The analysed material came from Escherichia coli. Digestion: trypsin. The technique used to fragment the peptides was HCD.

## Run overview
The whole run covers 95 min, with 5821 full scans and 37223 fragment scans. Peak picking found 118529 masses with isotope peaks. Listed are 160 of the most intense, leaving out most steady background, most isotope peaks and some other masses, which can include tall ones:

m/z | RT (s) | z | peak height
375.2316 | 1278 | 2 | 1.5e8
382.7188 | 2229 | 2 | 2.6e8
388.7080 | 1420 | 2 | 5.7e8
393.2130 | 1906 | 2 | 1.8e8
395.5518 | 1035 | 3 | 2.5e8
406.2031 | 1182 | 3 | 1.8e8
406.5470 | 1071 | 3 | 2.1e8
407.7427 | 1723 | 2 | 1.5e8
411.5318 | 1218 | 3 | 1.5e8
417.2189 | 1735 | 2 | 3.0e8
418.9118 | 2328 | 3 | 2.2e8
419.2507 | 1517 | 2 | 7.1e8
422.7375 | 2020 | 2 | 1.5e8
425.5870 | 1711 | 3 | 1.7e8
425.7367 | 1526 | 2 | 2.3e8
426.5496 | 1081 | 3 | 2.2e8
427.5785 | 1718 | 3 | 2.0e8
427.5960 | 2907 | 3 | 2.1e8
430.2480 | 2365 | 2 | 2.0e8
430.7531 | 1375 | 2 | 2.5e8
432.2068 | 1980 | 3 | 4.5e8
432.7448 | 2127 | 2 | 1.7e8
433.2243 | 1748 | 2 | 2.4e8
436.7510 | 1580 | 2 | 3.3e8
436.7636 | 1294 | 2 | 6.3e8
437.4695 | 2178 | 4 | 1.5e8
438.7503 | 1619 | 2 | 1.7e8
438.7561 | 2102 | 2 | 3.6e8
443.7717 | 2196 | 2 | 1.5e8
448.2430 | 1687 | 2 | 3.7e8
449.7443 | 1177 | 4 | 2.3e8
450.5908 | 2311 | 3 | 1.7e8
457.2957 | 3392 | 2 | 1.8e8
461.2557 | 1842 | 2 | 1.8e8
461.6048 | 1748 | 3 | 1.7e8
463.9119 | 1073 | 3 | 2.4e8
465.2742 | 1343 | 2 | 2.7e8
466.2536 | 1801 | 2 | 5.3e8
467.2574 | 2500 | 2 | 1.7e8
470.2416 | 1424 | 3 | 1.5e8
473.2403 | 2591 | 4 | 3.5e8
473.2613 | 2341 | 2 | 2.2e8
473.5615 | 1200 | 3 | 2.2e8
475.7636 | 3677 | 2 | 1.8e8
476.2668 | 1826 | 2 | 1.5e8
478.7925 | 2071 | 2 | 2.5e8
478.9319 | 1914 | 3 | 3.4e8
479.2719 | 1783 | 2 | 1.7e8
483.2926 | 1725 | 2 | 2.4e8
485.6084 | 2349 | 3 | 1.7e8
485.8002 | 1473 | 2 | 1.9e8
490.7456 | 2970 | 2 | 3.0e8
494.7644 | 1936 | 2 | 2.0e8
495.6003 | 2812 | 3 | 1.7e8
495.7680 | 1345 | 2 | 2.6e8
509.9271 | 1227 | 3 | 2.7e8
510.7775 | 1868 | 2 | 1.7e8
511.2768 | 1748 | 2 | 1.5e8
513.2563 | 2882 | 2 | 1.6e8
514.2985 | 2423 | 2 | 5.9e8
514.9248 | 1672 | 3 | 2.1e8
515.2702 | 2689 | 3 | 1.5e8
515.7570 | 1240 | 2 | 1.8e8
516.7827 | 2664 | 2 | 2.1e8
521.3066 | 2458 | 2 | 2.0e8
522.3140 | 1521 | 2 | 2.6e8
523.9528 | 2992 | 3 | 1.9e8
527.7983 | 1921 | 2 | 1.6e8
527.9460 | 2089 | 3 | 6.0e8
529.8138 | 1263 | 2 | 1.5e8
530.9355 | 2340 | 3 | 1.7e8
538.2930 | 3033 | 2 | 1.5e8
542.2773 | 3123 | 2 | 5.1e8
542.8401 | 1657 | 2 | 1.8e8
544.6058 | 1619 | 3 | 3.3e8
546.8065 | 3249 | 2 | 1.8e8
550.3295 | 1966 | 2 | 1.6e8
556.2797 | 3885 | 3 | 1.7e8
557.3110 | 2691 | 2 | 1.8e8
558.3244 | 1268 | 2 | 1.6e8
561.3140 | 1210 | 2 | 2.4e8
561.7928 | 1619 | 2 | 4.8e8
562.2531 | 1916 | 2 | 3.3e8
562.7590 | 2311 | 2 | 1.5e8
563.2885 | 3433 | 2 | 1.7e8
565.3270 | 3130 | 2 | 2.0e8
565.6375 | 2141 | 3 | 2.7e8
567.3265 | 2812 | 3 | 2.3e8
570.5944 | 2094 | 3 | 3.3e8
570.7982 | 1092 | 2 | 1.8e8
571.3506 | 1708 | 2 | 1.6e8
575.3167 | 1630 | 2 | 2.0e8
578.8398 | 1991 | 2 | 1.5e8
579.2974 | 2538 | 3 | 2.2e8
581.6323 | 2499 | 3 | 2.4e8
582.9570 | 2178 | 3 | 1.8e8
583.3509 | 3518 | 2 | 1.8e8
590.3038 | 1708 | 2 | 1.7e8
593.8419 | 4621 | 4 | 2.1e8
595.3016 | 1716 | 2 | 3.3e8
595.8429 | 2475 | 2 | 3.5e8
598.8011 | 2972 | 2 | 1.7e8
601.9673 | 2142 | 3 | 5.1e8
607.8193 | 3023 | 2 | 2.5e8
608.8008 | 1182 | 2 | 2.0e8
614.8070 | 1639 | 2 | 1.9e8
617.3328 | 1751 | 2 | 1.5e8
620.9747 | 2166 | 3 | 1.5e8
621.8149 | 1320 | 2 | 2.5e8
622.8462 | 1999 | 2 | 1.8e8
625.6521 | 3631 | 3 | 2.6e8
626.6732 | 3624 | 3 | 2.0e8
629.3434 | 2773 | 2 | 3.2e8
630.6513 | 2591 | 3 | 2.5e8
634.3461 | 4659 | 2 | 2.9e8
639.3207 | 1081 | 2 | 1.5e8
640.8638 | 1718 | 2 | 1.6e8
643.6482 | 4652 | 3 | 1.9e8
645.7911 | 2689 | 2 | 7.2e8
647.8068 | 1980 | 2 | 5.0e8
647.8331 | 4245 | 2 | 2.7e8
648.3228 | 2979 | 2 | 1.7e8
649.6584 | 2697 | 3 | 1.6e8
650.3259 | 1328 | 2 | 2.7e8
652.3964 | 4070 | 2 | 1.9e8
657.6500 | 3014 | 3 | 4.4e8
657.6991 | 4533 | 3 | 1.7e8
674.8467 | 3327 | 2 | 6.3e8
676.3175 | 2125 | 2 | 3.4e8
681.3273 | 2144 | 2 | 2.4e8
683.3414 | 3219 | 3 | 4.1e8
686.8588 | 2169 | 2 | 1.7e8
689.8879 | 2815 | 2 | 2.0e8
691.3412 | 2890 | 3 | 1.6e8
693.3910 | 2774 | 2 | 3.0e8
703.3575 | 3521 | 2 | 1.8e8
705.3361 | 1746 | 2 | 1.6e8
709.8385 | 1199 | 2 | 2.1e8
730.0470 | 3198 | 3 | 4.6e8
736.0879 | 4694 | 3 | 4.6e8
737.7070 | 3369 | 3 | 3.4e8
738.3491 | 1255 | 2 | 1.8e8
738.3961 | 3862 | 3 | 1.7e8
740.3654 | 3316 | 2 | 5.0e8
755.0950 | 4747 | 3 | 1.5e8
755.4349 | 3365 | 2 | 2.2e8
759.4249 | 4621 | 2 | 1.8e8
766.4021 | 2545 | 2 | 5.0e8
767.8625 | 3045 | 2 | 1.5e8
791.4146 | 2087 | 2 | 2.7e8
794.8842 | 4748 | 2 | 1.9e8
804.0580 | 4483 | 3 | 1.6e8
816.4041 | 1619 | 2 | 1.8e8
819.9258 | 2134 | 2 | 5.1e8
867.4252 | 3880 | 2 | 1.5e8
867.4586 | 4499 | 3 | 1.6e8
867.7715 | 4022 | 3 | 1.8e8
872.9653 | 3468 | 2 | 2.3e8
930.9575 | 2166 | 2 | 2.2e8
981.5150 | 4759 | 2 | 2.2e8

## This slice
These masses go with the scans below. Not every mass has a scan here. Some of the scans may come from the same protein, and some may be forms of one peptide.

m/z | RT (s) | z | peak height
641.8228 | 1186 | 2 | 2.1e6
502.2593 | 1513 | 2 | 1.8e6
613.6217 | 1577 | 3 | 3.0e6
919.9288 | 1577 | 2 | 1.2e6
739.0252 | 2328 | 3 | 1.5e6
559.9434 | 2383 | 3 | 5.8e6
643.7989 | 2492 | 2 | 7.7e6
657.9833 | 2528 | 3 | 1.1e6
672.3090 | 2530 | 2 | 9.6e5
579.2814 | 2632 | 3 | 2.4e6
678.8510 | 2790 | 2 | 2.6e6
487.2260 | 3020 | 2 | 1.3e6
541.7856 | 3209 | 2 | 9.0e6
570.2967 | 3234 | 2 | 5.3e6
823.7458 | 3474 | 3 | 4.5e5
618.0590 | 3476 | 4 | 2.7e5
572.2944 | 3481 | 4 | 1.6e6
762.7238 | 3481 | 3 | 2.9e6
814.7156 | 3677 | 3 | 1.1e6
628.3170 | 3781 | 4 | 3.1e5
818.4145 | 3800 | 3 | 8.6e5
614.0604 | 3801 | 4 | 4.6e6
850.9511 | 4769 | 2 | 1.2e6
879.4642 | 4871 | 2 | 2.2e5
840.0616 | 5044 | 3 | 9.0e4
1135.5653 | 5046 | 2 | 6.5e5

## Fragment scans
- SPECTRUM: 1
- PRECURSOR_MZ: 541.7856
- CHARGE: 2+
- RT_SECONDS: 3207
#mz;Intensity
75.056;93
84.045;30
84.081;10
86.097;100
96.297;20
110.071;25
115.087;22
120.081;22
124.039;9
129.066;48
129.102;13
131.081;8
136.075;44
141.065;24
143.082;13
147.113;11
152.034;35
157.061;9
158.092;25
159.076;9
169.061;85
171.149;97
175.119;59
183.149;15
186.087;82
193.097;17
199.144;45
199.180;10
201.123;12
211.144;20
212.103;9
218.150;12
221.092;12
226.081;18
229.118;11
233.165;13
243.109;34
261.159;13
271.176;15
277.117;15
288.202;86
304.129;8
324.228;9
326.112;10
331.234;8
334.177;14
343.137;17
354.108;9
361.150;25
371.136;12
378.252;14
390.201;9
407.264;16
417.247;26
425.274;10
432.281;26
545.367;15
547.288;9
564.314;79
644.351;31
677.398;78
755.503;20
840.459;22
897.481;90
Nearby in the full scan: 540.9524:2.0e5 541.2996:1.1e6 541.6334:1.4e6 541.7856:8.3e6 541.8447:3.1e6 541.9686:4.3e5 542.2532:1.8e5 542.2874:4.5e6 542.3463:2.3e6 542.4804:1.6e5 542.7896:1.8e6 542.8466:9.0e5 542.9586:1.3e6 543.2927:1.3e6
Interpretation: GQGYLFELR
Chance of being right: 0.99
Explained peaks:
| m/z | ion |
|---|---|
| 84.045 | immonium E-H2O |
| 86.097 | immonium L/I |
| 120.081 | immonium F |
| 136.075 | immonium Y |
| 158.092 | a2 |
| 169.061 | b2-NH3 |
| 175.119 | y1 |
| 186.087 | b2 |
| 193.097 | int. GY-CO |
| 221.092 | int. GY |
| 226.081 | b3-NH3 |
| 233.165 | int. LF-CO |
| 243.109 | b3 |
| 261.159 | int. LF |
| 271.176 | y2-NH3 |
| 277.117 | int. FE |
| 288.202 | y2 |
| 334.177 | int. GYL |
| 390.201 | int. LFE |
| 417.247 | y3 |
| 547.288 | y4-NH3 |
| 564.314 | y4 |
| 677.398 | y5 |
| 840.459 | y6 |
| 897.481 | y7 |
Further peaks fit a co-eluting peptide: VVEPLITLAK/2 at m/z 541.84, with y1 147.113, b2 199.144, y2 218.150, y3 331.234, y4 432.281, y5 545.367, y7 755.503

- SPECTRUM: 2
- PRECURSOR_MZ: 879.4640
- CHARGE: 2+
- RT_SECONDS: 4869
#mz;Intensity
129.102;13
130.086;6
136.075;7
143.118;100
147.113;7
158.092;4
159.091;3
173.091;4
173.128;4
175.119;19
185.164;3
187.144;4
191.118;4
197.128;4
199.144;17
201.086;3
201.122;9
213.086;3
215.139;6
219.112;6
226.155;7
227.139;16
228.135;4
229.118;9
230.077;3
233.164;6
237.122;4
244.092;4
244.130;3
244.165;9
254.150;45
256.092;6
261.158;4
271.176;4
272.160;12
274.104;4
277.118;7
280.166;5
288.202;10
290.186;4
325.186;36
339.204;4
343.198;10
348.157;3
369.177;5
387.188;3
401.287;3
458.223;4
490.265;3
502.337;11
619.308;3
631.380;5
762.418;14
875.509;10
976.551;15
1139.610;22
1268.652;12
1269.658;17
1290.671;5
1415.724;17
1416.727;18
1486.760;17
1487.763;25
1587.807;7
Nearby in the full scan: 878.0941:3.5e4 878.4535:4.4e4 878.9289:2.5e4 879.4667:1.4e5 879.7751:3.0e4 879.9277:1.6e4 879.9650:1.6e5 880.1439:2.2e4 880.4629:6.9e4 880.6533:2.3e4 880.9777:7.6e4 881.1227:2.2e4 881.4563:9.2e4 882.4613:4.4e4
Interpretation: [Carbamidomethyl]-LTAFEYTIMETLIR
Chance of being right: 0.85
Explained peaks:
| m/z | ion |
|---|---|
| 136.075 | immonium Y |
| 143.118 | a1 |
| 158.092 | y1-NH3 |
| 173.091 | int. TA |
| 175.119 | y1 |
| 187.144 | int. TI-CO |
| 191.118 | int. AF-CO |
| 197.128 | int. TI-H2O |
| 215.139 | int. TI |
| 219.112 | int. AF |
| 244.165 | a2 |
| 254.150 | b2-H2O |
| 271.176 | y2-NH3 |
| 272.160 | b2 |
| 277.118 | int. FE |
| 288.202 | y2 |
| 325.186 | b3-H2O |
| 343.198 | b3 |
| 348.157 | int. AFE |
| 401.287 | y3 |
| 490.265 | b4 |
| 502.337 | y4 |
| 619.308 | b5 |
| 631.380 | y5 |
| 762.418 | y6 |
| 875.509 | y7 |
| 976.551 | y8 |
| 1139.610 | y9 |
| 1268.652 | y10 |
| 1269.658 | y10 13C |
| 1415.724 | y11 |
| 1416.727 | y11 13C |
| 1486.760 | y12 |
| 1487.763 | y12 13C |
| 1587.807 | y13 |

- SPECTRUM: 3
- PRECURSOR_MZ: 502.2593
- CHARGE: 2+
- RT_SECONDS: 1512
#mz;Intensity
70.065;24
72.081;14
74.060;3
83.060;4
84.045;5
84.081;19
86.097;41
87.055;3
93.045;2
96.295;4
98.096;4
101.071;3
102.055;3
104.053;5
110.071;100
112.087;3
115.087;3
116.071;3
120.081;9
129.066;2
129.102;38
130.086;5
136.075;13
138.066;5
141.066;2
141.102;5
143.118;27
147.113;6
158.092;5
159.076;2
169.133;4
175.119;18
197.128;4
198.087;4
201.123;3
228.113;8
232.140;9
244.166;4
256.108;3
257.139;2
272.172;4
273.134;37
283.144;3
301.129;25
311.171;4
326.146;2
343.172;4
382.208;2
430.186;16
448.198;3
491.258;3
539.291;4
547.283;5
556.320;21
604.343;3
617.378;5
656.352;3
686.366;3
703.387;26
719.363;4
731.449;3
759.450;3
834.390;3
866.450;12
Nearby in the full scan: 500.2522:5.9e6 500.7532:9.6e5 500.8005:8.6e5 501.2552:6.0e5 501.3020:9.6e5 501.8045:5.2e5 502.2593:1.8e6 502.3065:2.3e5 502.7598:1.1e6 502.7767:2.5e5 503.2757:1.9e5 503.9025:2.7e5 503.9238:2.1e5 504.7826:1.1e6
Interpretation: HYFPVNAR
Chance of being right: 0.99
Explained peaks:
| m/z | ion |
|---|---|
| 70.065 | immonium P |
| 72.081 | immonium V |
| 87.055 | immonium N |
| 110.071 | immonium H |
| 112.087 | immonium R-NH3 |
| 120.081 | immonium F |
| 136.075 | immonium Y |
| 158.092 | y1-NH3 |
| 169.133 | int. PV-CO |
| 175.119 | y1 |
| 197.128 | int. PV |
| 301.129 | b2 |
| 311.171 | int. PVN |
| 343.172 | y3-NH3 |
| 382.208 | int. PVNA |
| 430.186 | b3-H2O |
| 448.198 | b3 |
| 539.291 | y5-NH3 |
| 556.320 | y5 |
| 686.366 | y6-NH3 |
| 703.387 | y6 |
| 866.450 | y7 |

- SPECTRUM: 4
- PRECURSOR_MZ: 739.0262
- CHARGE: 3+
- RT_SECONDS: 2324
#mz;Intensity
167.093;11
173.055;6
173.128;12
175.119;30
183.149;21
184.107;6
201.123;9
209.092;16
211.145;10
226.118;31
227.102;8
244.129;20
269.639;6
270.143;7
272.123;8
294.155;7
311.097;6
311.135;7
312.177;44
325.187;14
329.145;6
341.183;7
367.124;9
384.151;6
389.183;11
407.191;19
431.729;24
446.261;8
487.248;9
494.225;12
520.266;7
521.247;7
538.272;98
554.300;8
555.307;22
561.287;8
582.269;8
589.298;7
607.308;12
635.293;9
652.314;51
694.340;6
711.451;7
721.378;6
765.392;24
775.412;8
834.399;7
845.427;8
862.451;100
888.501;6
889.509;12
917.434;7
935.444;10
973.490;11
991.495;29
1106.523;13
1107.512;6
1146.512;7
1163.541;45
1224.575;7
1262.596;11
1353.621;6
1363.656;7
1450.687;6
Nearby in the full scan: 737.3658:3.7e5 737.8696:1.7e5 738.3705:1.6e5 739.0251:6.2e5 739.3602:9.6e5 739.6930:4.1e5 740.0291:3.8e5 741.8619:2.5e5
Interpretation: DKYSISASTVGDEPLNPEHR
Chance of being right: 0.99
Explained peaks:
| m/z | ion |
|---|---|
| 173.055 | int. GD |
| 173.128 | int. SI-CO |
| 175.119 | y1 |
| 183.149 | int. PL-CO |
| 201.123 | int. SI |
| 211.145 | int. PL |
| 226.118 | b2-H2O |
| 227.102 | b2-NH3 |
| 244.129 | b2 |
| 269.639 | y4²⁺ |
| 272.123 | int. VGD |
| 312.177 | y2 |
| 325.187 | int. PLN |
| 389.183 | b3-H2O |
| 407.191 | b3 |
| 431.729 | y7²⁺ |
| 487.248 | y8-H2O²⁺ |
| 494.225 | b4 |
| 520.266 | y4-H2O |
| 521.247 | y4-NH3 |
| 538.272 | y4 |
| 582.269 | y10²⁺ |
| 589.298 | b5-H2O |
| 607.308 | b5 |
| 635.293 | y5-NH3 |
| 652.314 | y5 |
| 694.340 | b6 |
| 834.399 | b8-H2O |
| 845.427 | y7-NH3 |
| 862.451 | y7 |
| 935.444 | b9-H2O |
| 973.490 | y8-H2O |
| 991.495 | y8 |
| 1106.523 | y9 |
| 1146.512 | y10-NH3 |
| 1163.541 | y10 |
| 1224.575 | b12 |
| 1353.621 | b13 |
| 1363.656 | y12 |

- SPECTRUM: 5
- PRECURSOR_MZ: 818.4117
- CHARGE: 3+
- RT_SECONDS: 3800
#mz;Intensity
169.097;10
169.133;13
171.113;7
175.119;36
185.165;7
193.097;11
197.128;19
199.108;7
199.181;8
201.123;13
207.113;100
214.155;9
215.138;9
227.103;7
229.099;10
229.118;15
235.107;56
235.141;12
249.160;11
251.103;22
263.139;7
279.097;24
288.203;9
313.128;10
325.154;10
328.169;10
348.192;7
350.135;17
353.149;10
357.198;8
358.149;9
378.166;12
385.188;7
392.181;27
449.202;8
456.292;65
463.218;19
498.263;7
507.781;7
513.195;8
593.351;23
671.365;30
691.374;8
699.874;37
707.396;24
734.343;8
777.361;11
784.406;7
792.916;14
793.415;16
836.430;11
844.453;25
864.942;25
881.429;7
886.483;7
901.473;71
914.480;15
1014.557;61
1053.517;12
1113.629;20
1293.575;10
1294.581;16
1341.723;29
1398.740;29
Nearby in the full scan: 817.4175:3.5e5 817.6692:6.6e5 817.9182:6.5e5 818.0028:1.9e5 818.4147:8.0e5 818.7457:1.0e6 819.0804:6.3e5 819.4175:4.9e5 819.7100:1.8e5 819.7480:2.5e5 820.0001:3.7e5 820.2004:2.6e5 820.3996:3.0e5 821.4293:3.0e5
Interpretation: AYIDYVGSWGPMVLGHNHPAIR
Chance of being right: 0.99
Explained peaks:
| m/z | ion |
|---|---|
| 169.097 | int. PA |
| 171.113 | int. LG |
| 175.119 | y1 |
| 201.123 | int. ID-CO |
| 207.113 | a2 |
| 229.099 | int. PM |
| 229.118 | int. ID |
| 235.107 | b2 |
| 251.103 | int. DY-CO |
| 263.139 | int. YV |
| 279.097 | int. DY |
| 288.203 | y2 |
| 328.169 | int. PMV |
| 348.192 | b3 |
| 378.166 | int. DYV |
| 385.188 | int. GPMV |
| 392.181 | int. YID |
| 456.292 | y4 |
| 463.218 | b4 |
| 507.781 | y9²⁺ |
| 593.351 | y5 |
| 671.365 | y12²⁺ |
| 699.874 | y13²⁺ |
| 707.396 | y6 |
| 784.406 | y14-NH3²⁺ |
| 792.916 | y14²⁺ |
| 793.415 | y14²⁺ 13C |
| 836.430 | y15²⁺ |
| 844.453 | y7 |
| 864.942 | y16²⁺ |
| 901.473 | y8 |
| 914.480 | y17²⁺ |
| 1014.557 | y9 |
| 1053.517 | y19²⁺ |
| 1113.629 | y10 |
| 1341.723 | y12 |
| 1398.740 | y13 |

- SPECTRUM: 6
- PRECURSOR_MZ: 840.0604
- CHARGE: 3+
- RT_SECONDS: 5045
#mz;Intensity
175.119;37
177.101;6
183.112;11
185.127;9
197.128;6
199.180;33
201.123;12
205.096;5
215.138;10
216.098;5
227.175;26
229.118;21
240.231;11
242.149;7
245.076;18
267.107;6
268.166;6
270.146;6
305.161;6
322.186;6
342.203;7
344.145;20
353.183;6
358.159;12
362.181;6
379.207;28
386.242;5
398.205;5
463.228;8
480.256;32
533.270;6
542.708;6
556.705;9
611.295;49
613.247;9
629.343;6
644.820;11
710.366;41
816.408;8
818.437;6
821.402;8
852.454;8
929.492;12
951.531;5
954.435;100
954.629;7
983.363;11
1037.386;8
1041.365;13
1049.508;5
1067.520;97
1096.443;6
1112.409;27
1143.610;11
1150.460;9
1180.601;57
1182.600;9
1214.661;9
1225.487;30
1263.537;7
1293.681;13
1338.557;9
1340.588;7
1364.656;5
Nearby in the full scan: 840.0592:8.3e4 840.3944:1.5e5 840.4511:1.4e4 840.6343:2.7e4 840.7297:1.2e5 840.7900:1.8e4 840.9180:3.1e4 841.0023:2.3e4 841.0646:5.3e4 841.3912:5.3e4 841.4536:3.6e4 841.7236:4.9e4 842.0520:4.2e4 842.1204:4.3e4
Interpretation: ALC[Glutathione]DEFGALLIIDEVMTGFR
Chance of being right: 0.85
Explained peaks:
| m/z | ion |
|---|---|
| 175.119 | y1 |
| 177.101 | int. FG-CO |
| 185.127 | b2 |
| 199.180 | int. LL-CO |
| 201.123 | int. ID-CO |
| 205.096 | int. FG |
| 227.175 | int. LL |
| 229.118 | int. ID |
| 242.149 | int. GAL |
| 245.076 | int. DE |
| 305.161 | y2-NH3 |
| 322.186 | y2 |
| 342.203 | int. IID |
| 344.145 | int. DEV |
| 358.159 | int. IDE |
| 362.181 | y3-NH3 |
| 379.207 | y3 |
| 463.228 | y4-NH3 |
| 480.256 | y4 |
| 611.295 | y5 |
| 710.366 | y6 |
| 821.402 | y7-H2O |
| 954.435 | y8 |
| 1041.365 | b7 |
| 1049.508 | y9-H2O |
| 1067.520 | y9 |
| 1112.409 | b8 |
| 1180.601 | y10 |
| 1225.487 | b9 |
| 1293.681 | y11 |

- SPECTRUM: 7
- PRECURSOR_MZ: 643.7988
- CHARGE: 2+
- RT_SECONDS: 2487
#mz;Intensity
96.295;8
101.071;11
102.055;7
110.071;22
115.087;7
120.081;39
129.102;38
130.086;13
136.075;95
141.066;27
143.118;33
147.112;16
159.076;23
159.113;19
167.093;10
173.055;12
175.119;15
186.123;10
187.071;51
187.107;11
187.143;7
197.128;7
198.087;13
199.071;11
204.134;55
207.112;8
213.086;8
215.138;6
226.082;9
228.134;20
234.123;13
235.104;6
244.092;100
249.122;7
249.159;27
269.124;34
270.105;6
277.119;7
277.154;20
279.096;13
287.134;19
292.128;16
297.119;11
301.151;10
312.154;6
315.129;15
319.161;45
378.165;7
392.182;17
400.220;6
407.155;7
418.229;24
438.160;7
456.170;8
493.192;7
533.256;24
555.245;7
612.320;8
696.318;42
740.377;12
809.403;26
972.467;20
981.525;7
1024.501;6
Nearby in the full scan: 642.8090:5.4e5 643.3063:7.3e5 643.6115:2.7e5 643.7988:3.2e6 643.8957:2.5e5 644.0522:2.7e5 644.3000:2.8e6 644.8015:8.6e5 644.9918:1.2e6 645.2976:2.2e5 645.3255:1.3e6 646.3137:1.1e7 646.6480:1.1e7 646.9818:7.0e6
Interpretation: ADGAYLYDVDGK
Chance of being right: 0.99
Explained peaks:
| m/z | ion |
|---|---|
| 129.102 | y1-H2O |
| 130.086 | y1-NH3 |
| 136.075 | immonium Y |
| 147.112 | y1 |
| 159.076 | a2 |
| 173.055 | int. DG |
| 186.123 | y2-H2O |
| 187.071 | b2 |
| 187.107 | y2-NH3 |
| 204.134 | y2 |
| 226.082 | b3-H2O |
| 244.092 | b3 |
| 249.159 | int. YL-CO |
| 277.154 | int. YL |
| 279.096 | int. YD |
| 287.134 | a4 |
| 292.128 | int. GAY |
| 297.119 | b4-H2O |
| 301.151 | y3-H2O |
| 315.129 | b4 |
| 319.161 | y3 |
| 378.165 | int. YDV |
| 392.182 | int. LYD |
| 400.220 | y4-H2O |
| 407.155 | int. DGAY |
| 418.229 | y4 |
| 493.192 | int. YDVD |
| 533.256 | y5 |
| 555.245 | int. YLYD |
| 696.318 | y6 |
| 809.403 | y7 |
| 972.467 | y8 |

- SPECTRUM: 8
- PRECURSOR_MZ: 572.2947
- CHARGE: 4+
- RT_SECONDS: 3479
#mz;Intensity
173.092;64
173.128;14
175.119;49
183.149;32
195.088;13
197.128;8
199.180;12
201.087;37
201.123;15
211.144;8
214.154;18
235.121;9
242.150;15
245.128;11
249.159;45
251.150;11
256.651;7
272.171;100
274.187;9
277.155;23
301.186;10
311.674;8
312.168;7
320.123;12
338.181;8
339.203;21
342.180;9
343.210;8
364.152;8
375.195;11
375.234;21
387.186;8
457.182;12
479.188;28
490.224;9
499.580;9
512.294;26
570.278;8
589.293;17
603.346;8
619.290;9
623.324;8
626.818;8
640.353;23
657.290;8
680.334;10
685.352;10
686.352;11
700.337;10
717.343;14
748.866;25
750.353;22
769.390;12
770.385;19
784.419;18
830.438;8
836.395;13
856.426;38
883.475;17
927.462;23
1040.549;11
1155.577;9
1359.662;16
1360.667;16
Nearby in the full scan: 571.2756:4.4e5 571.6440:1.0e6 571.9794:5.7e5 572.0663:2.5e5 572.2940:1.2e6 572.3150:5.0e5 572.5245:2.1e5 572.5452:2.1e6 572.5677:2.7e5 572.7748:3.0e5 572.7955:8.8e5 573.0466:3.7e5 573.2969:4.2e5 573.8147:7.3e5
Interpretation: AEYLLSLHGFDLASEQHTVR
Chance of being right: 0.99
Explained peaks:
| m/z | ion |
|---|---|
| 173.092 | a2 |
| 175.119 | y1 |
| 201.087 | b2 |
| 256.651 | y4²⁺ |
| 274.187 | y2 |
| 311.674 | y5-H2O²⁺ |
| 312.168 | y5-NH3²⁺ |
| 320.123 | int. GFD |
| 338.181 | int. SLH |
| 364.152 | b3 |
| 375.234 | y3 |
| 387.186 | int. DLAS |
| 457.182 | int. HGFD |
| 499.580 | y13³⁺ |
| 512.294 | y4 |
| 623.324 | y5-NH3 |
| 640.353 | y5 |
| 680.334 | y12²⁺ |
| 748.866 | y13²⁺ |
| 769.390 | y6 |
| 856.426 | y7 |
| 927.462 | y8 |
| 1040.549 | y9 |
| 1155.577 | y10 |
| 1359.662 | y12 |
| 1360.667 | y12 13C |
Further peaks fit a co-eluting peptide: KGDEIAAVVLQVDAER/3 at m/z 571.64, with y3 375.195, y4 490.224, y5 589.293, b7 685.352, b8 784.419, y7 830.438

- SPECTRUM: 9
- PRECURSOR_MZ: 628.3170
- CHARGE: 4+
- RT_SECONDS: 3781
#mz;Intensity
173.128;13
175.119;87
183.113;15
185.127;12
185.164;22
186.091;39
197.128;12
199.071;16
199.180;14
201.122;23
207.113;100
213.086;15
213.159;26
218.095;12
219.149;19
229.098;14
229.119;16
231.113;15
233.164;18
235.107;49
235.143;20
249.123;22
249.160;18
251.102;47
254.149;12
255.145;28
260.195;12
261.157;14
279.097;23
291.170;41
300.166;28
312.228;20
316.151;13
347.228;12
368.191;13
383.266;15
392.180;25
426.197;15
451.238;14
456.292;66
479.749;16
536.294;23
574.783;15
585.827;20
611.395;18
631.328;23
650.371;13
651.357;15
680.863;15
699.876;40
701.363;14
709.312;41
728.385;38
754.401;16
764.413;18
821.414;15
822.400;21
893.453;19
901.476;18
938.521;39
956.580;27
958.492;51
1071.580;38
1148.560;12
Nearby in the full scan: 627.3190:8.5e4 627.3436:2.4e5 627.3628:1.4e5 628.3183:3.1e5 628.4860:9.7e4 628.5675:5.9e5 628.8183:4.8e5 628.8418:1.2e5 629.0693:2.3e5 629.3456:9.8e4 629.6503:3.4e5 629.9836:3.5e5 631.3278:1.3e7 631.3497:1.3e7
Against scan 5, the neutral mass is about 57.03 Da heavier. Recurring here: that scan's b2, y1 and y4. Moved by the same mass: that scan's y5 to 650.371, y6 to 764.413, y7 to 901.476, y8 to 958.492, y9 to 1071.580.
Interpretation: AYIDYVGSWGPMVLGHNH[Carbamidomethyl]PAIR
Chance of being right: 0.90
Explained peaks:
| m/z | ion |
|---|---|
| 175.119 | y1 |
| 185.127 | int. AI |
| 185.164 | int. VL-CO |
| 201.122 | int. ID-CO |
| 207.113 | a2 |
| 213.159 | int. VL |
| 229.098 | int. PM |
| 229.119 | int. ID |
| 235.107 | b2 |
| 251.102 | int. DY-CO |
| 279.097 | int. DY |
| 392.180 | int. YID |
| 451.238 | y7²⁺ |
| 456.292 | y4 |
| 479.749 | y8²⁺ |
| 536.294 | y9²⁺ |
| 585.827 | y10²⁺ |
| 650.371 | y5 |
| 651.357 | y11²⁺ |
| 699.876 | y12²⁺ |
| 728.385 | y13²⁺ |
| 764.413 | y6 |
| 821.414 | y14²⁺ |
| 893.453 | y16²⁺ |
| 901.476 | y7 |
| 958.492 | y8 |
| 1071.580 | y9 |

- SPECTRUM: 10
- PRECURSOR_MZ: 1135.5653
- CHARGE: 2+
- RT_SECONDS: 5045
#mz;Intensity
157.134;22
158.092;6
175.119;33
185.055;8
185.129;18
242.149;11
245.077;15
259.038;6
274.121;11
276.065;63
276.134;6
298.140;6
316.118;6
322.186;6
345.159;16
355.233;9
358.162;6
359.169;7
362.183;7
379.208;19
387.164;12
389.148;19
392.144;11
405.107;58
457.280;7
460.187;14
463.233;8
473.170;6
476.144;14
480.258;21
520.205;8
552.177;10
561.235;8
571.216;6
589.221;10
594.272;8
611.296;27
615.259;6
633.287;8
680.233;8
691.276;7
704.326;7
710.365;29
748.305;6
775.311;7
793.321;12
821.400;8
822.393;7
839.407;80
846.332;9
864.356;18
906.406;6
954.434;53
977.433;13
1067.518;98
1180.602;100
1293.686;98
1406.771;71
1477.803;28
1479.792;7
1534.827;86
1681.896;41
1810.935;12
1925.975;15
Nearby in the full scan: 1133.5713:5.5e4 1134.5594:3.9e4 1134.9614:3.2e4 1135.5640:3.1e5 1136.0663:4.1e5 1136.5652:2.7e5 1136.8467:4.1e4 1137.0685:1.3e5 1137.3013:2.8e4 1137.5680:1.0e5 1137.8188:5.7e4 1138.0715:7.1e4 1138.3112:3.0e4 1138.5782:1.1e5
Compared with scan 6, this peptide measures about 248.04 Da lighter. Recurring here: scan 6's y3, y4, y5, y6, y8, y9, y10 and y11. Shifted by that mass: scan 6's b7 to 793.321, b8 to 864.356, b9 to 977.433.
Interpretation: ALC[Carbamidomethyl]DEFGALLIIDEVMTGFR
Chance of being right: 0.99
Explained peaks:
| m/z | ion |
|---|---|
| 157.134 | a2 |
| 158.092 | y1-NH3 |
| 175.119 | y1 |
| 185.129 | b2 |
| 242.149 | int. GAL |
| 245.077 | int. DE |
| 274.121 | int. LC[Carbamidomethyl] |
| 276.065 | int. C[Carbamidomethyl]D |
| 276.134 | int. FGA |
| 322.186 | y2 |
| 345.159 | b3 |
| 355.233 | int. GALL |
| 358.162 | int. IDE |
| 362.183 | y3-NH3 |
| 379.208 | y3 |
| 389.148 | int. LC[Carbamidomethyl]D |
| 392.144 | int. DEF |
| 405.107 | int. C[Carbamidomethyl]DE |
| 460.187 | b4 |
| 463.233 | y4-NH3 |
| 480.258 | y4 |
| 552.177 | int. C[Carbamidomethyl]DEF |
| 561.235 | a5 |
| 571.216 | b5-H2O |
| 589.221 | b5 |
| 594.272 | y5-NH3 |
| 611.296 | y5 |
| 710.365 | y6 |
| 775.311 | b7-H2O |
| 793.321 | b7 |
| 821.400 | y7-H2O |
| 839.407 | y7 |
| 864.356 | b8 |
| 954.434 | y8 |
| 977.433 | b9 |
| 1067.518 | y9 |
| 1180.602 | y10 |
| 1293.686 | y11 |
| 1406.771 | y12 |
| 1477.803 | y13 |
| 1534.827 | y14 |
| 1681.896 | y15 |
| 1810.935 | y16 |
| 1925.975 | y17 |

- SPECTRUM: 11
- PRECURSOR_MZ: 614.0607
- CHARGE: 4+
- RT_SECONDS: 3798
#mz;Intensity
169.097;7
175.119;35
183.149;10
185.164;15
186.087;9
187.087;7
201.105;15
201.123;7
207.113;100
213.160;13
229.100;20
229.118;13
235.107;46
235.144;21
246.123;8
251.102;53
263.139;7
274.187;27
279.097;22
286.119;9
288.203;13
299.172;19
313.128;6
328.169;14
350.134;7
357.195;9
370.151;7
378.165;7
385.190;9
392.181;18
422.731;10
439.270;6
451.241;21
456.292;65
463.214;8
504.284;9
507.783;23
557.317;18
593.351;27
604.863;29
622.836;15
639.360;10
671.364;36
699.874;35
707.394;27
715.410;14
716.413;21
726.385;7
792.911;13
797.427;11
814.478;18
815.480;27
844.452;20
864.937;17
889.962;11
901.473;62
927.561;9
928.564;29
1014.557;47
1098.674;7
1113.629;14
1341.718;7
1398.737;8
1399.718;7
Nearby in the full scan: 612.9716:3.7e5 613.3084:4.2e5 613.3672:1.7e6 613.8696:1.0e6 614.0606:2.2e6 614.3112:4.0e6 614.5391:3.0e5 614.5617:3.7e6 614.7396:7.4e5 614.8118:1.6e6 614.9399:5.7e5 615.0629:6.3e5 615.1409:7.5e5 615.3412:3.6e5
Same neutral mass as scan 5, in a different charge state and at about the same time. Recurring here: that scan's y9²⁺, y10, y12, y12²⁺, y13, y13²⁺, y14²⁺ and y16²⁺.
Interpretation: AYIDYVGSWGPMVLGHNHPAIR
Chance of being right: 0.99
Explained peaks:
| m/z | ion |
|---|---|
| 169.097 | int. PA |
| 175.119 | y1 |
| 185.164 | int. VL-CO |
| 201.105 | int. PM-CO |
| 201.123 | int. ID-CO |
| 207.113 | a2 |
| 213.160 | int. VL |
| 229.100 | int. PM |
| 229.118 | int. ID |
| 235.107 | b2 |
| 235.144 | int. YV-CO |
| 251.102 | int. DY-CO |
| 263.139 | int. YV |
| 279.097 | int. DY |
| 286.119 | int. GPM |
| 288.203 | y2 |
| 328.169 | int. PMV |
| 378.165 | int. DYV |
| 385.190 | int. GPMV |
| 392.181 | int. YID |
| 422.731 | y7²⁺ |
| 439.270 | y4-NH3 |
| 451.241 | y8²⁺ |
| 456.292 | y4 |
| 463.214 | b4 |
| 507.783 | y9²⁺ |
| 557.317 | y10²⁺ |
| 593.351 | y5 |
| 622.836 | y11²⁺ |
| 671.364 | y12²⁺ |
| 699.874 | y13²⁺ |
| 707.394 | y6 |
| 792.911 | y14²⁺ |
| 844.452 | y7 |
| 864.937 | y16²⁺ |
| 901.473 | y8 |
| 1014.557 | y9 |
| 1113.629 | y10 |
| 1341.718 | y12 |
| 1398.737 | y13 |
Further peaks fit a co-eluting peptide: QGIIVNLAELR/2 at m/z 613.37, with b2 186.087, b3 299.172, y6 715.410, y7 814.478, y8 927.561

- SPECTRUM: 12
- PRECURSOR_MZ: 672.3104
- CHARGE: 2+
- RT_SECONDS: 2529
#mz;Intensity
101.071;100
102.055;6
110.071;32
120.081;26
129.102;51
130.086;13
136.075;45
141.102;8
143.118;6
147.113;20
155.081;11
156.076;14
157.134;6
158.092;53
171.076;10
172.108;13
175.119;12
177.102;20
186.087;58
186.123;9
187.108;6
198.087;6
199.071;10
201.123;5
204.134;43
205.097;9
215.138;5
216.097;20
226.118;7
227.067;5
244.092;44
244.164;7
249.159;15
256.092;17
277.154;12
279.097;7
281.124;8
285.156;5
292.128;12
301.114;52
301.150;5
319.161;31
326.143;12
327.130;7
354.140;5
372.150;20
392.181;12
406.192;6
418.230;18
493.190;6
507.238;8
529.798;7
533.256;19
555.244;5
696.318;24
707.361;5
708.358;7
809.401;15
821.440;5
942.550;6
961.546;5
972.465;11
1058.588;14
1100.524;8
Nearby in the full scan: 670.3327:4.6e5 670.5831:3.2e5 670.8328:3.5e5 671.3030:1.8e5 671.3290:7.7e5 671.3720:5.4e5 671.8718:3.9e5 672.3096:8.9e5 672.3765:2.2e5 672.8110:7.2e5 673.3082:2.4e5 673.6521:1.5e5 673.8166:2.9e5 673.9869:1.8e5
Against scan 7, this peptide measures about 57.02 Da heavier. Shared peaks include scan 7's y1, y2, y3, y4, y5, y6, y7 and y8. Shifted by that mass: scan 7's b2 to 244.092, b3 to 301.114, b4 to 372.150.
Interpretation: [Carbamidomethyl]-ADGAYLYDVDGK
Chance of being right: 0.70
Explained peaks:
| m/z | ion |
|---|---|
| 101.071 | a1 |
| 129.102 | y1-H2O |
| 130.086 | y1-NH3 |
| 136.075 | immonium Y |
| 147.113 | y1 |
| 186.123 | y2-H2O |
| 187.108 | y2-NH3 |
| 204.134 | y2 |
| 216.097 | a2 |
| 244.092 | b2 |
| 249.159 | int. YL-CO |
| 277.154 | int. YL |
| 279.097 | int. YD |
| 292.128 | int. GAY |
| 301.114 | b3 |
| 301.150 | y3-H2O |
| 319.161 | y3 |
| 354.140 | b4-H2O |
| 372.150 | b4 |
| 392.181 | int. LYD |
| 418.230 | y4 |
| 493.190 | int. YDVD |
| 533.256 | y5 |
| 555.244 | int. YLYD |
| 696.318 | y6 |
| 809.401 | y7 |
| 972.465 | y8 |
| 1100.524 | y10 |

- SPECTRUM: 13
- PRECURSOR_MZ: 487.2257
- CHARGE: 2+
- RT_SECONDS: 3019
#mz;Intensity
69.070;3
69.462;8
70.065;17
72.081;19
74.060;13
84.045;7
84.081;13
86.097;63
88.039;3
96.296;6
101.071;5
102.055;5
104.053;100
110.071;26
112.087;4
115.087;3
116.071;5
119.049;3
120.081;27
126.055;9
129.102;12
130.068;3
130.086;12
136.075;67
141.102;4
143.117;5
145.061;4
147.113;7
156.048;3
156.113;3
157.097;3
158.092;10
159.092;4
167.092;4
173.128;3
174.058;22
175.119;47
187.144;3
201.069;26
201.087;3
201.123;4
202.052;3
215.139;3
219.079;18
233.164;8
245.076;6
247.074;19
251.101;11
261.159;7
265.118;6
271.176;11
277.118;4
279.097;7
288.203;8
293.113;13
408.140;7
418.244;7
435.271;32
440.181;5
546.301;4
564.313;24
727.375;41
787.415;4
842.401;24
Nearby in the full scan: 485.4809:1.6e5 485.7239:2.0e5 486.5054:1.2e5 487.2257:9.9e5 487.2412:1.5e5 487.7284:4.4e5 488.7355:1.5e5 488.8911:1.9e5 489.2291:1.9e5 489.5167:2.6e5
Interpretation: MDYEFLR
Chance of being right: 0.99
Explained peaks:
| m/z | ion |
|---|---|
| 84.045 | immonium E-H2O |
| 86.097 | immonium L/I |
| 88.039 | immonium D |
| 102.055 | immonium E |
| 104.053 | immonium M |
| 112.087 | immonium R-NH3 |
| 120.081 | immonium F |
| 136.075 | immonium Y |
| 158.092 | y1-NH3 |
| 175.119 | y1 |
| 219.079 | a2 |
| 233.164 | int. FL-CO |
| 247.074 | b2 |
| 251.101 | int. DY-CO |
| 261.159 | int. FL |
| 265.118 | int. YE-CO |
| 271.176 | y2-NH3 |
| 277.118 | int. EF |
| 279.097 | int. DY |
| 288.203 | y2 |
| 293.113 | int. YE |
| 408.140 | int. DYE |
| 418.244 | y3-NH3 |
| 435.271 | y3 |
| 440.181 | int. YEF |
| 546.301 | y4-H2O |
| 564.313 | y4 |
| 727.375 | y5 |
| 842.401 | y6 |

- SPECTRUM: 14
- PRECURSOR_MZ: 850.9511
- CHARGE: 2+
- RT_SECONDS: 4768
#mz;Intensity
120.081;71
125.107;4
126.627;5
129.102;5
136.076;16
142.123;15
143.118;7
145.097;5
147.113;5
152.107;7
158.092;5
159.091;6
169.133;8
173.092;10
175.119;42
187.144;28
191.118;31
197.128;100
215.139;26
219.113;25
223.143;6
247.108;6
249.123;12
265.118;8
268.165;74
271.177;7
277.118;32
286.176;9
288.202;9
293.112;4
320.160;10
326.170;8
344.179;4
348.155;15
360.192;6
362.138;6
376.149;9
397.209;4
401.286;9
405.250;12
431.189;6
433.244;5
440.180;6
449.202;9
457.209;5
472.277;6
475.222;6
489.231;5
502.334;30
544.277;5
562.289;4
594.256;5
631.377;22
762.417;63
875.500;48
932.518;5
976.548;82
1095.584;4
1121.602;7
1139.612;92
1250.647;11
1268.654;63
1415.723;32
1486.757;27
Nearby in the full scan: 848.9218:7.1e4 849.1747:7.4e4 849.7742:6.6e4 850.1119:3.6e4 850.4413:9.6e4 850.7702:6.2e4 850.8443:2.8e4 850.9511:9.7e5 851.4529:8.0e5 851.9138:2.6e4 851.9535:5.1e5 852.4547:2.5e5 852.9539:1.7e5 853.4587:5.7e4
Against scan 2, the neutral mass is about 57.03 Da lighter. Shared peaks include that scan's y5, y6, y7, y8, y9, y10, y11 and y12. Moved by the same mass: scan 2's b2 to 215.139, b3 to 286.176, b4 to 433.244, b5 to 562.289.
Interpretation: LTAFEYTIMETLIR
Chance of being right: 0.99
Explained peaks:
| m/z | ion |
|---|---|
| 120.081 | immonium F |
| 136.076 | immonium Y |
| 145.097 | int. TA-CO |
| 158.092 | y1-NH3 |
| 173.092 | int. TA |
| 175.119 | y1 |
| 187.144 | a2 |
| 191.118 | int. AF-CO |
| 197.128 | b2-H2O |
| 215.139 | b2 |
| 219.113 | int. AF |
| 247.108 | int. YT-H2O |
| 249.123 | int. FE-CO |
| 265.118 | int. YT |
| 268.165 | b3-H2O |
| 271.177 | y2-NH3 |
| 277.118 | int. FE |
| 286.176 | b3 |
| 288.202 | y2 |
| 293.112 | int. EY |
| 320.160 | int. TAF |
| 326.170 | int. ETL-H2O |
| 344.179 | int. ETL |
| 348.155 | int. AFE |
| 362.138 | int. MET |
| 401.286 | y3 |
| 405.250 | a4 |
| 433.244 | b4 |
| 440.180 | int. FEY |
| 449.202 | int. TAFE |
| 475.222 | int. TIME |
| 502.334 | y4 |
| 544.277 | b5-H2O |
| 562.289 | b5 |
| 631.377 | y5 |
| 762.417 | y6 |
| 875.500 | y7 |
| 976.548 | y8 |
| 1121.602 | y9-H2O |
| 1139.612 | y9 |
| 1250.647 | y10-H2O |
| 1268.654 | y10 |
| 1415.723 | y11 |
| 1486.757 | y12 |

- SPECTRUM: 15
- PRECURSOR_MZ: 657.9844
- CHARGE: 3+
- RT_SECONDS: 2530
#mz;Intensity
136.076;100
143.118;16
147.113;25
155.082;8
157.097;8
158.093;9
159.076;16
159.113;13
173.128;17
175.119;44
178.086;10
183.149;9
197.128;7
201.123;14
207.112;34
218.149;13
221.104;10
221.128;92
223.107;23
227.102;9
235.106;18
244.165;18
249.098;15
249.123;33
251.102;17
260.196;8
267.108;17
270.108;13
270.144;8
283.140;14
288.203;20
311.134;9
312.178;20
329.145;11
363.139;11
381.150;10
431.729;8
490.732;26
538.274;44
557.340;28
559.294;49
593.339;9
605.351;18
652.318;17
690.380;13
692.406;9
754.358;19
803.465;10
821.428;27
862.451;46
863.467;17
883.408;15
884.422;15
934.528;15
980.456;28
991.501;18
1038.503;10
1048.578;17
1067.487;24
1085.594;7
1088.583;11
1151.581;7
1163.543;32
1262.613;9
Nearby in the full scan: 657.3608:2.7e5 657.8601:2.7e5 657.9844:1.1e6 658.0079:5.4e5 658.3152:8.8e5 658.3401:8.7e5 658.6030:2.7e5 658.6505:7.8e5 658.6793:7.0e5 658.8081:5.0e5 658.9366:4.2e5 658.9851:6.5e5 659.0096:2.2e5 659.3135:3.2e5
Compared with scan 4, this peptide measures about 243.13 Da lighter. Shared peaks include that scan's y1, y2, y4, y5, y7, y7²⁺, y8 and y10. Shifted by that mass: scan 4's b4 to 251.102 (b2 here).
Interpretation: YSISASTVGDEPLNPEHR
Chance of being right: 0.99
Explained peaks:
| m/z | ion |
|---|---|
| 136.076 | immonium Y |
| 158.093 | y1-NH3 |
| 175.119 | y1 |
| 223.107 | a2 |
| 251.102 | b2 |
| 312.178 | y2 |
| 431.729 | y7²⁺ |
| 538.274 | y4 |
| 652.318 | y5 |
| 862.451 | y7 |
| 991.501 | y8 |
| 1163.543 | y10 |
| 1262.613 | y11 |

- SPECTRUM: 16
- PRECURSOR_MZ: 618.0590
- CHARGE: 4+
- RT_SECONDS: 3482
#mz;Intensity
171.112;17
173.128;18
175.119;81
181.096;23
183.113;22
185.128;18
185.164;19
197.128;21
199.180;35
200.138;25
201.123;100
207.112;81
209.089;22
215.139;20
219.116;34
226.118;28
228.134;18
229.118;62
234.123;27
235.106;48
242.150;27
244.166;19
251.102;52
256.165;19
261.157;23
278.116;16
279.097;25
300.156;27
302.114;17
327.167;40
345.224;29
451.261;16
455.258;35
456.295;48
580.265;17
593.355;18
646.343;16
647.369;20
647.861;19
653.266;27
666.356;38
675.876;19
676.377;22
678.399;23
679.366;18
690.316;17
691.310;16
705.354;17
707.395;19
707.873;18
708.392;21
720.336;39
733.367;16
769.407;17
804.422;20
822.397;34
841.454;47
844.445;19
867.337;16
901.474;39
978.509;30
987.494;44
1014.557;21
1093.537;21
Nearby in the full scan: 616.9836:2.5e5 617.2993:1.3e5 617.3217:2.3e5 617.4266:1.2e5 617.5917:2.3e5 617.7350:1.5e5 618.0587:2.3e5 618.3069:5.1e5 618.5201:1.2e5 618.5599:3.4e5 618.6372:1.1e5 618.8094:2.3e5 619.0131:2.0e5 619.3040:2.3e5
Relative to scan 11, this peptide measures about 15.99 Da heavier. Shared peaks include that scan's b2, y1, y4, y5, y6, y7, y8 and y9. Moved by the same mass, divided by the ion's charge: scan 11's y12²⁺ to 679.366, y13²⁺ to 707.873.
Interpretation: AYIDYVGSWGPM[Oxidation]VLGHNHPAIR
Chance of being right: 0.90
Explained peaks:
| m/z | ion |
|---|---|
| 175.119 | y1 |
| 207.112 | a2 |
| 235.106 | b2 |
| 302.114 | int. GPM[Oxidation] |
| 456.295 | y4 |
| 593.355 | y5 |
| 675.876 | y13-CH4SO²⁺ |
| 676.377 | y13-CH4SO²⁺ 13C |
| 679.366 | y12²⁺ |
| 707.395 | y6 |
| 707.873 | y13²⁺ |
| 844.445 | y7 |
| 901.474 | y8 |
| 1014.557 | y9 |

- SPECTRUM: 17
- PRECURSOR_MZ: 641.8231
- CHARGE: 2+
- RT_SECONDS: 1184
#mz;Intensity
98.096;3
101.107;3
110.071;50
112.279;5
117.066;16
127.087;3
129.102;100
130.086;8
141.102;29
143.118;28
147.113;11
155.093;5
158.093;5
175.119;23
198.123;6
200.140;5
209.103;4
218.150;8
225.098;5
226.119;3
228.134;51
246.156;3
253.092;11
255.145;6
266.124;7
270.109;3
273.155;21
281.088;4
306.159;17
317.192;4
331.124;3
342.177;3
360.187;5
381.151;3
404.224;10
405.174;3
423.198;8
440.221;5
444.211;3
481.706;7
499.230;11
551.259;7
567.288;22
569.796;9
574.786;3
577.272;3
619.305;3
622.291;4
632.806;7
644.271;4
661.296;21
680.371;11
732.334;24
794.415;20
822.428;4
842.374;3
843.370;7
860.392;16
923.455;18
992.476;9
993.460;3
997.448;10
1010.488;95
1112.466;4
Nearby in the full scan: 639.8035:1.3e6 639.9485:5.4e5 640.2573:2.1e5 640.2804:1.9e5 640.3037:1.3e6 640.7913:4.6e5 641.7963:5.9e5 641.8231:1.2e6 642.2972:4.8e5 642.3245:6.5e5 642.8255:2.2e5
Interpretation: [Carbamidomethyl]-SKSENLYSAAR
Chance of being right: 0.80
Explained peaks:
| m/z | ion |
|---|---|
| 101.107 | immonium K |
| 117.066 | a1 |
| 158.093 | y1-NH3 |
| 175.119 | y1 |
| 246.156 | y2 |
| 255.145 | b2-H2O |
| 273.155 | b2 |
| 317.192 | y3 |
| 331.124 | int. SEN |
| 342.177 | b3-H2O |
| 360.187 | b3 |
| 404.224 | y4 |
| 444.211 | int. SENL |
| 567.288 | y5 |
| 569.796 | y10²⁺ |
| 680.371 | y6 |
| 794.415 | y7 |
| 923.455 | y8 |
| 992.476 | y9-H2O |
| 993.460 | y9-NH3 |
| 1010.488 | y9 |

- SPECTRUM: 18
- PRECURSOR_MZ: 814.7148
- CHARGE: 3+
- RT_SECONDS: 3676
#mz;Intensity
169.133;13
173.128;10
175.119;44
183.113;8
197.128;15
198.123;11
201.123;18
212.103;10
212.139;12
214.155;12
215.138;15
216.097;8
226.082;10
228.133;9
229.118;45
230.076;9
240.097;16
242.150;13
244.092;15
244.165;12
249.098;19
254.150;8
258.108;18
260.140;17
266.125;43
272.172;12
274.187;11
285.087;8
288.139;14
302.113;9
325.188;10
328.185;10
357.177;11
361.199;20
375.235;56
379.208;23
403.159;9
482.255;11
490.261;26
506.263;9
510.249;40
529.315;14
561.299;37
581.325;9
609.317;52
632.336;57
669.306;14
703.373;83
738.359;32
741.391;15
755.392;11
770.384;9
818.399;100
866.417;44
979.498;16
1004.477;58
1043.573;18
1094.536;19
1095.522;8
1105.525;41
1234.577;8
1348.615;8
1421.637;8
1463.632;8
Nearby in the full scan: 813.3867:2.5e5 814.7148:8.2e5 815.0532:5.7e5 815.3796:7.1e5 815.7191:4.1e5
Interpretation: HQLMVEQLDNETWDAAADTVR
Chance of being right: 0.99
Explained peaks:
| m/z | ion |
|---|---|
| 173.128 | int. TV-CO |
| 175.119 | y1 |
| 183.113 | int. TV-H2O |
| 201.123 | int. TV |
| 214.155 | int. QL-CO |
| 216.097 | int. NE-CO |
| 226.082 | int. NE-H2O |
| 229.118 | int. VE |
| 230.076 | int. DN |
| 240.097 | int. EQ-H2O |
| 242.150 | int. QL |
| 244.092 | int. NE |
| 249.098 | b2-NH3 |
| 258.108 | int. EQ |
| 266.125 | b2 |
| 274.187 | y2 |
| 302.113 | int. WD |
| 357.177 | int. VEQ |
| 361.199 | b3-H2O |
| 375.235 | y3 |
| 379.208 | b3 |
| 403.159 | int. TWD |
| 482.255 | a4 |
| 490.261 | y4 |
| 510.249 | b4 |
| 561.299 | y5 |
| 581.325 | a5 |
| 609.317 | b5 |
| 632.336 | y6 |
| 669.306 | b11²⁺ |
| 703.373 | y7 |
| 738.359 | b6 |
| 818.399 | y8 |
| 866.417 | b7 |
| 979.498 | b8 |
| 1004.477 | y9 |
| 1094.536 | b9 |
| 1105.525 | y10 |
| 1234.577 | y11 |
| 1348.615 | y12 |
| 1421.637 | b12-NH3 |
| 1463.632 | y13 |

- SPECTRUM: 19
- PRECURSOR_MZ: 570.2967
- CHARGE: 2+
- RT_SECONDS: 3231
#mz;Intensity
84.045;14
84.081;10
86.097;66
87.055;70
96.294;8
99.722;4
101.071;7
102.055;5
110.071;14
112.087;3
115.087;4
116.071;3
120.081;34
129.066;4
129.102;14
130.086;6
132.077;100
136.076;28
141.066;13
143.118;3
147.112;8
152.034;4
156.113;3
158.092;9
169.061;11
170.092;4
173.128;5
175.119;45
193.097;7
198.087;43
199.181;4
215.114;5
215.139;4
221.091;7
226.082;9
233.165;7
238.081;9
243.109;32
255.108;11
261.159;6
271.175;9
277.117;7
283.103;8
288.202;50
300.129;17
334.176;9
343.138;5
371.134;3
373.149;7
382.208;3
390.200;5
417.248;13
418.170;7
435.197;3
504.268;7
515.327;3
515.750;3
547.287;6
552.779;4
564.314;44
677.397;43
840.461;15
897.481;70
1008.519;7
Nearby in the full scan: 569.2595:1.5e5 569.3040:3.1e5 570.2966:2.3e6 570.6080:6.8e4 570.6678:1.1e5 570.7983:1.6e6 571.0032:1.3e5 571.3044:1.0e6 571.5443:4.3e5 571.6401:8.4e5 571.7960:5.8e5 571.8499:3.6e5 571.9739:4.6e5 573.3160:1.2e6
Relative to scan 1, this peptide measures about 57.02 Da heavier. Recurring here: scan 1's y1, y2, y3, y4, y5, y6 and y7. Shifted by that mass: that scan's b2 to 243.109, b3 to 300.129.
Interpretation: [Carbamidomethyl]-GQGYLFELR
Chance of being right: 0.70
Explained peaks:
| m/z | ion |
|---|---|
| 84.045 | immonium E-H2O |
| 86.097 | immonium L/I |
| 87.055 | a1 |
| 101.071 | immonium Q |
| 102.055 | immonium E |
| 112.087 | immonium R-NH3 |
| 120.081 | immonium F |
| 136.076 | immonium Y |
| 158.092 | y1-NH3 |
| 175.119 | y1 |
| 193.097 | int. GY-CO |
| 215.114 | a2 |
| 221.091 | int. GY |
| 226.082 | b2-NH3 |
| 233.165 | int. LF-CO |
| 243.109 | b2 |
| 261.159 | int. LF |
| 271.175 | y2-NH3 |
| 277.117 | int. FE |
| 283.103 | b3-NH3 |
| 288.202 | y2 |
| 300.129 | b3 |
| 334.176 | int. GYL |
| 390.200 | int. LFE |
| 417.248 | y3 |
| 504.268 | y8-H2O²⁺ |
| 547.287 | y4-NH3 |
| 564.314 | y4 |
| 677.397 | y5 |
| 840.461 | y6 |
| 897.481 | y7 |
| 1008.519 | y8-NH3 |

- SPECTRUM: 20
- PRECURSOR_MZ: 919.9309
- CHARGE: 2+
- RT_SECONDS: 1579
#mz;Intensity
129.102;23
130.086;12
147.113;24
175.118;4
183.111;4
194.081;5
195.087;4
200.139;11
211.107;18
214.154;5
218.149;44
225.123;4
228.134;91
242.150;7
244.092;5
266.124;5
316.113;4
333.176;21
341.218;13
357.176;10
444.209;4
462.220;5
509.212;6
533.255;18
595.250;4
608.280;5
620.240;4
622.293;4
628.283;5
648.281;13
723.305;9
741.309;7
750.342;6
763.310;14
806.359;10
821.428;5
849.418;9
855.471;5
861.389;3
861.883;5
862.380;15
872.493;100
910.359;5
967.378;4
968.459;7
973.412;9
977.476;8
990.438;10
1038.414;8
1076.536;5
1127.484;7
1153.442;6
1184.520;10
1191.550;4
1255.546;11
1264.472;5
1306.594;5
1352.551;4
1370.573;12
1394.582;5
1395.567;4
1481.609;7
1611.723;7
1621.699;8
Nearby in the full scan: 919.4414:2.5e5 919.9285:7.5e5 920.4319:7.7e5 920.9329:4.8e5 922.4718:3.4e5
Interpretation: VQIQDAGHQVDDAEDAK
Chance of being right: 0.99
Explained peaks:
| m/z | ion |
|---|---|
| 129.102 | y1-H2O |
| 130.086 | y1-NH3 |
| 147.113 | y1 |
| 195.087 | int. GH |
| 200.139 | a2 |
| 211.107 | b2-NH3 |
| 214.154 | int. QI-CO |
| 218.149 | y2 |
| 228.134 | b2 |
| 242.150 | int. QI |
| 244.092 | int. QD |
| 266.124 | int. HQ |
| 316.113 | int. DAE |
| 333.176 | y3 |
| 341.218 | b3 |
| 357.176 | int. IQD |
| 444.209 | y4-H2O |
| 462.220 | y4 |
| 533.255 | y5 |
| 628.283 | y12²⁺ |
| 648.281 | y6 |
| 741.309 | y14-NH3²⁺ |
| 763.310 | y7 |
| 806.359 | y15²⁺ |
| 821.428 | a8 |
| 849.418 | b8 |
| 861.389 | y16-H2O²⁺ |
| 861.883 | y16-NH3²⁺ |
| 862.380 | y8 |
| 973.412 | y9-NH3 |
| 977.476 | b9 |
| 990.438 | y9 |
| 1076.536 | b10 |
| 1127.484 | y10 |
| 1184.520 | y11 |
| 1255.546 | y12 |
| 1306.594 | b12 |
| 1352.551 | y13-H2O |
| 1370.573 | y13 |
| 1481.609 | y14-NH3 |
| 1611.723 | y15 |
| 1621.699 | b15 |

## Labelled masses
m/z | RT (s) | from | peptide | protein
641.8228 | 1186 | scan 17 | [Carbamidomethyl]-SKSENLYSAAR (uncertain) | hemL, if the peptide is right
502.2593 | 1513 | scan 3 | HYFPVNAR | gsk
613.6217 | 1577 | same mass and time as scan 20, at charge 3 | VQIQDAGHQVDDAEDAK | phoP
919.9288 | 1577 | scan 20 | VQIQDAGHQVDDAEDAK | phoP
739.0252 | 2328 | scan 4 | DKYSISASTVGDEPLNPEHR | mdoH
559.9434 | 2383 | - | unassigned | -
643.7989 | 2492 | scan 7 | ADGAYLYDVDGK | hemL
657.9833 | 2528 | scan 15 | YSISASTVGDEPLNPEHR | mdoH
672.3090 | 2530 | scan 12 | [Carbamidomethyl]-ADGAYLYDVDGK (uncertain) | hemL, if the peptide is right
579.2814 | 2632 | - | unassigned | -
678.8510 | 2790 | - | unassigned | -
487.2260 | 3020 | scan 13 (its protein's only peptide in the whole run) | MDYEFLR | yacL (rests on one peptide)
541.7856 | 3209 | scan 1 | GQGYLFELR | phoP
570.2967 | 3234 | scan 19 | [Carbamidomethyl]-GQGYLFELR (uncertain) | phoP, if the peptide is right
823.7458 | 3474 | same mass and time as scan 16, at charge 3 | AYIDYVGSWGPM[Oxidation]VLGHNHPAIR | hemL
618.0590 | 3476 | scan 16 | AYIDYVGSWGPM[Oxidation]VLGHNHPAIR | hemL
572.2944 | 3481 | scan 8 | AEYLLSLHGFDLASEQHTVR | hscB
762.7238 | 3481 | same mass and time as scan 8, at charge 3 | AEYLLSLHGFDLASEQHTVR | hscB
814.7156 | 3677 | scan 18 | HQLMVEQLDNETWDAAADTVR | hscB
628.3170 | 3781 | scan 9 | AYIDYVGSWGPMVLGHNH[Carbamidomethyl]PAIR | hemL
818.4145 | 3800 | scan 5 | AYIDYVGSWGPMVLGHNHPAIR | hemL
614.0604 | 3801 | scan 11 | AYIDYVGSWGPMVLGHNHPAIR | hemL
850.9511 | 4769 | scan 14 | LTAFEYTIMETLIR | phoP
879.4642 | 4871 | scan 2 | [Carbamidomethyl]-LTAFEYTIMETLIR | phoP
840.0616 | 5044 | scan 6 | ALC[Glutathione]DEFGALLIIDEVMTGFR | hemL
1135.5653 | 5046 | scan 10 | ALC[Carbamidomethyl]DEFGALLIIDEVMTGFR | hemL

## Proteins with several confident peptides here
- Scans 1, 2, 14 and 20: 3 peptides of Transcriptional regulatory protein PhoP (phoP, Q8X738). These scans cover residues 18-34, 150-163 and 215-223 of its 223 residues. Scan 19 may belong here too.
- Scans 4 and 15: 2 peptides of Glucans biosynthesis glucosyltransferase H (mdoH, P62518). These scans cover residues 224-243 of its 847 residues.
- Scans 5, 6, 7, 9, 10, 11 and 16: 3 peptides of Glutamate-1-semialdehyde 2,1-aminomutase (hemL, Q8X4V5). These scans cover residues 39-72 and 225-244 of its 426 residues. Scans 12 and 17 may belong here too.
- Scans 8 and 18: 2 peptides of Co-chaperone protein HscB (hscB, P0A6M1). These scans cover residues 68-87 and 129-149 of its 171 residues.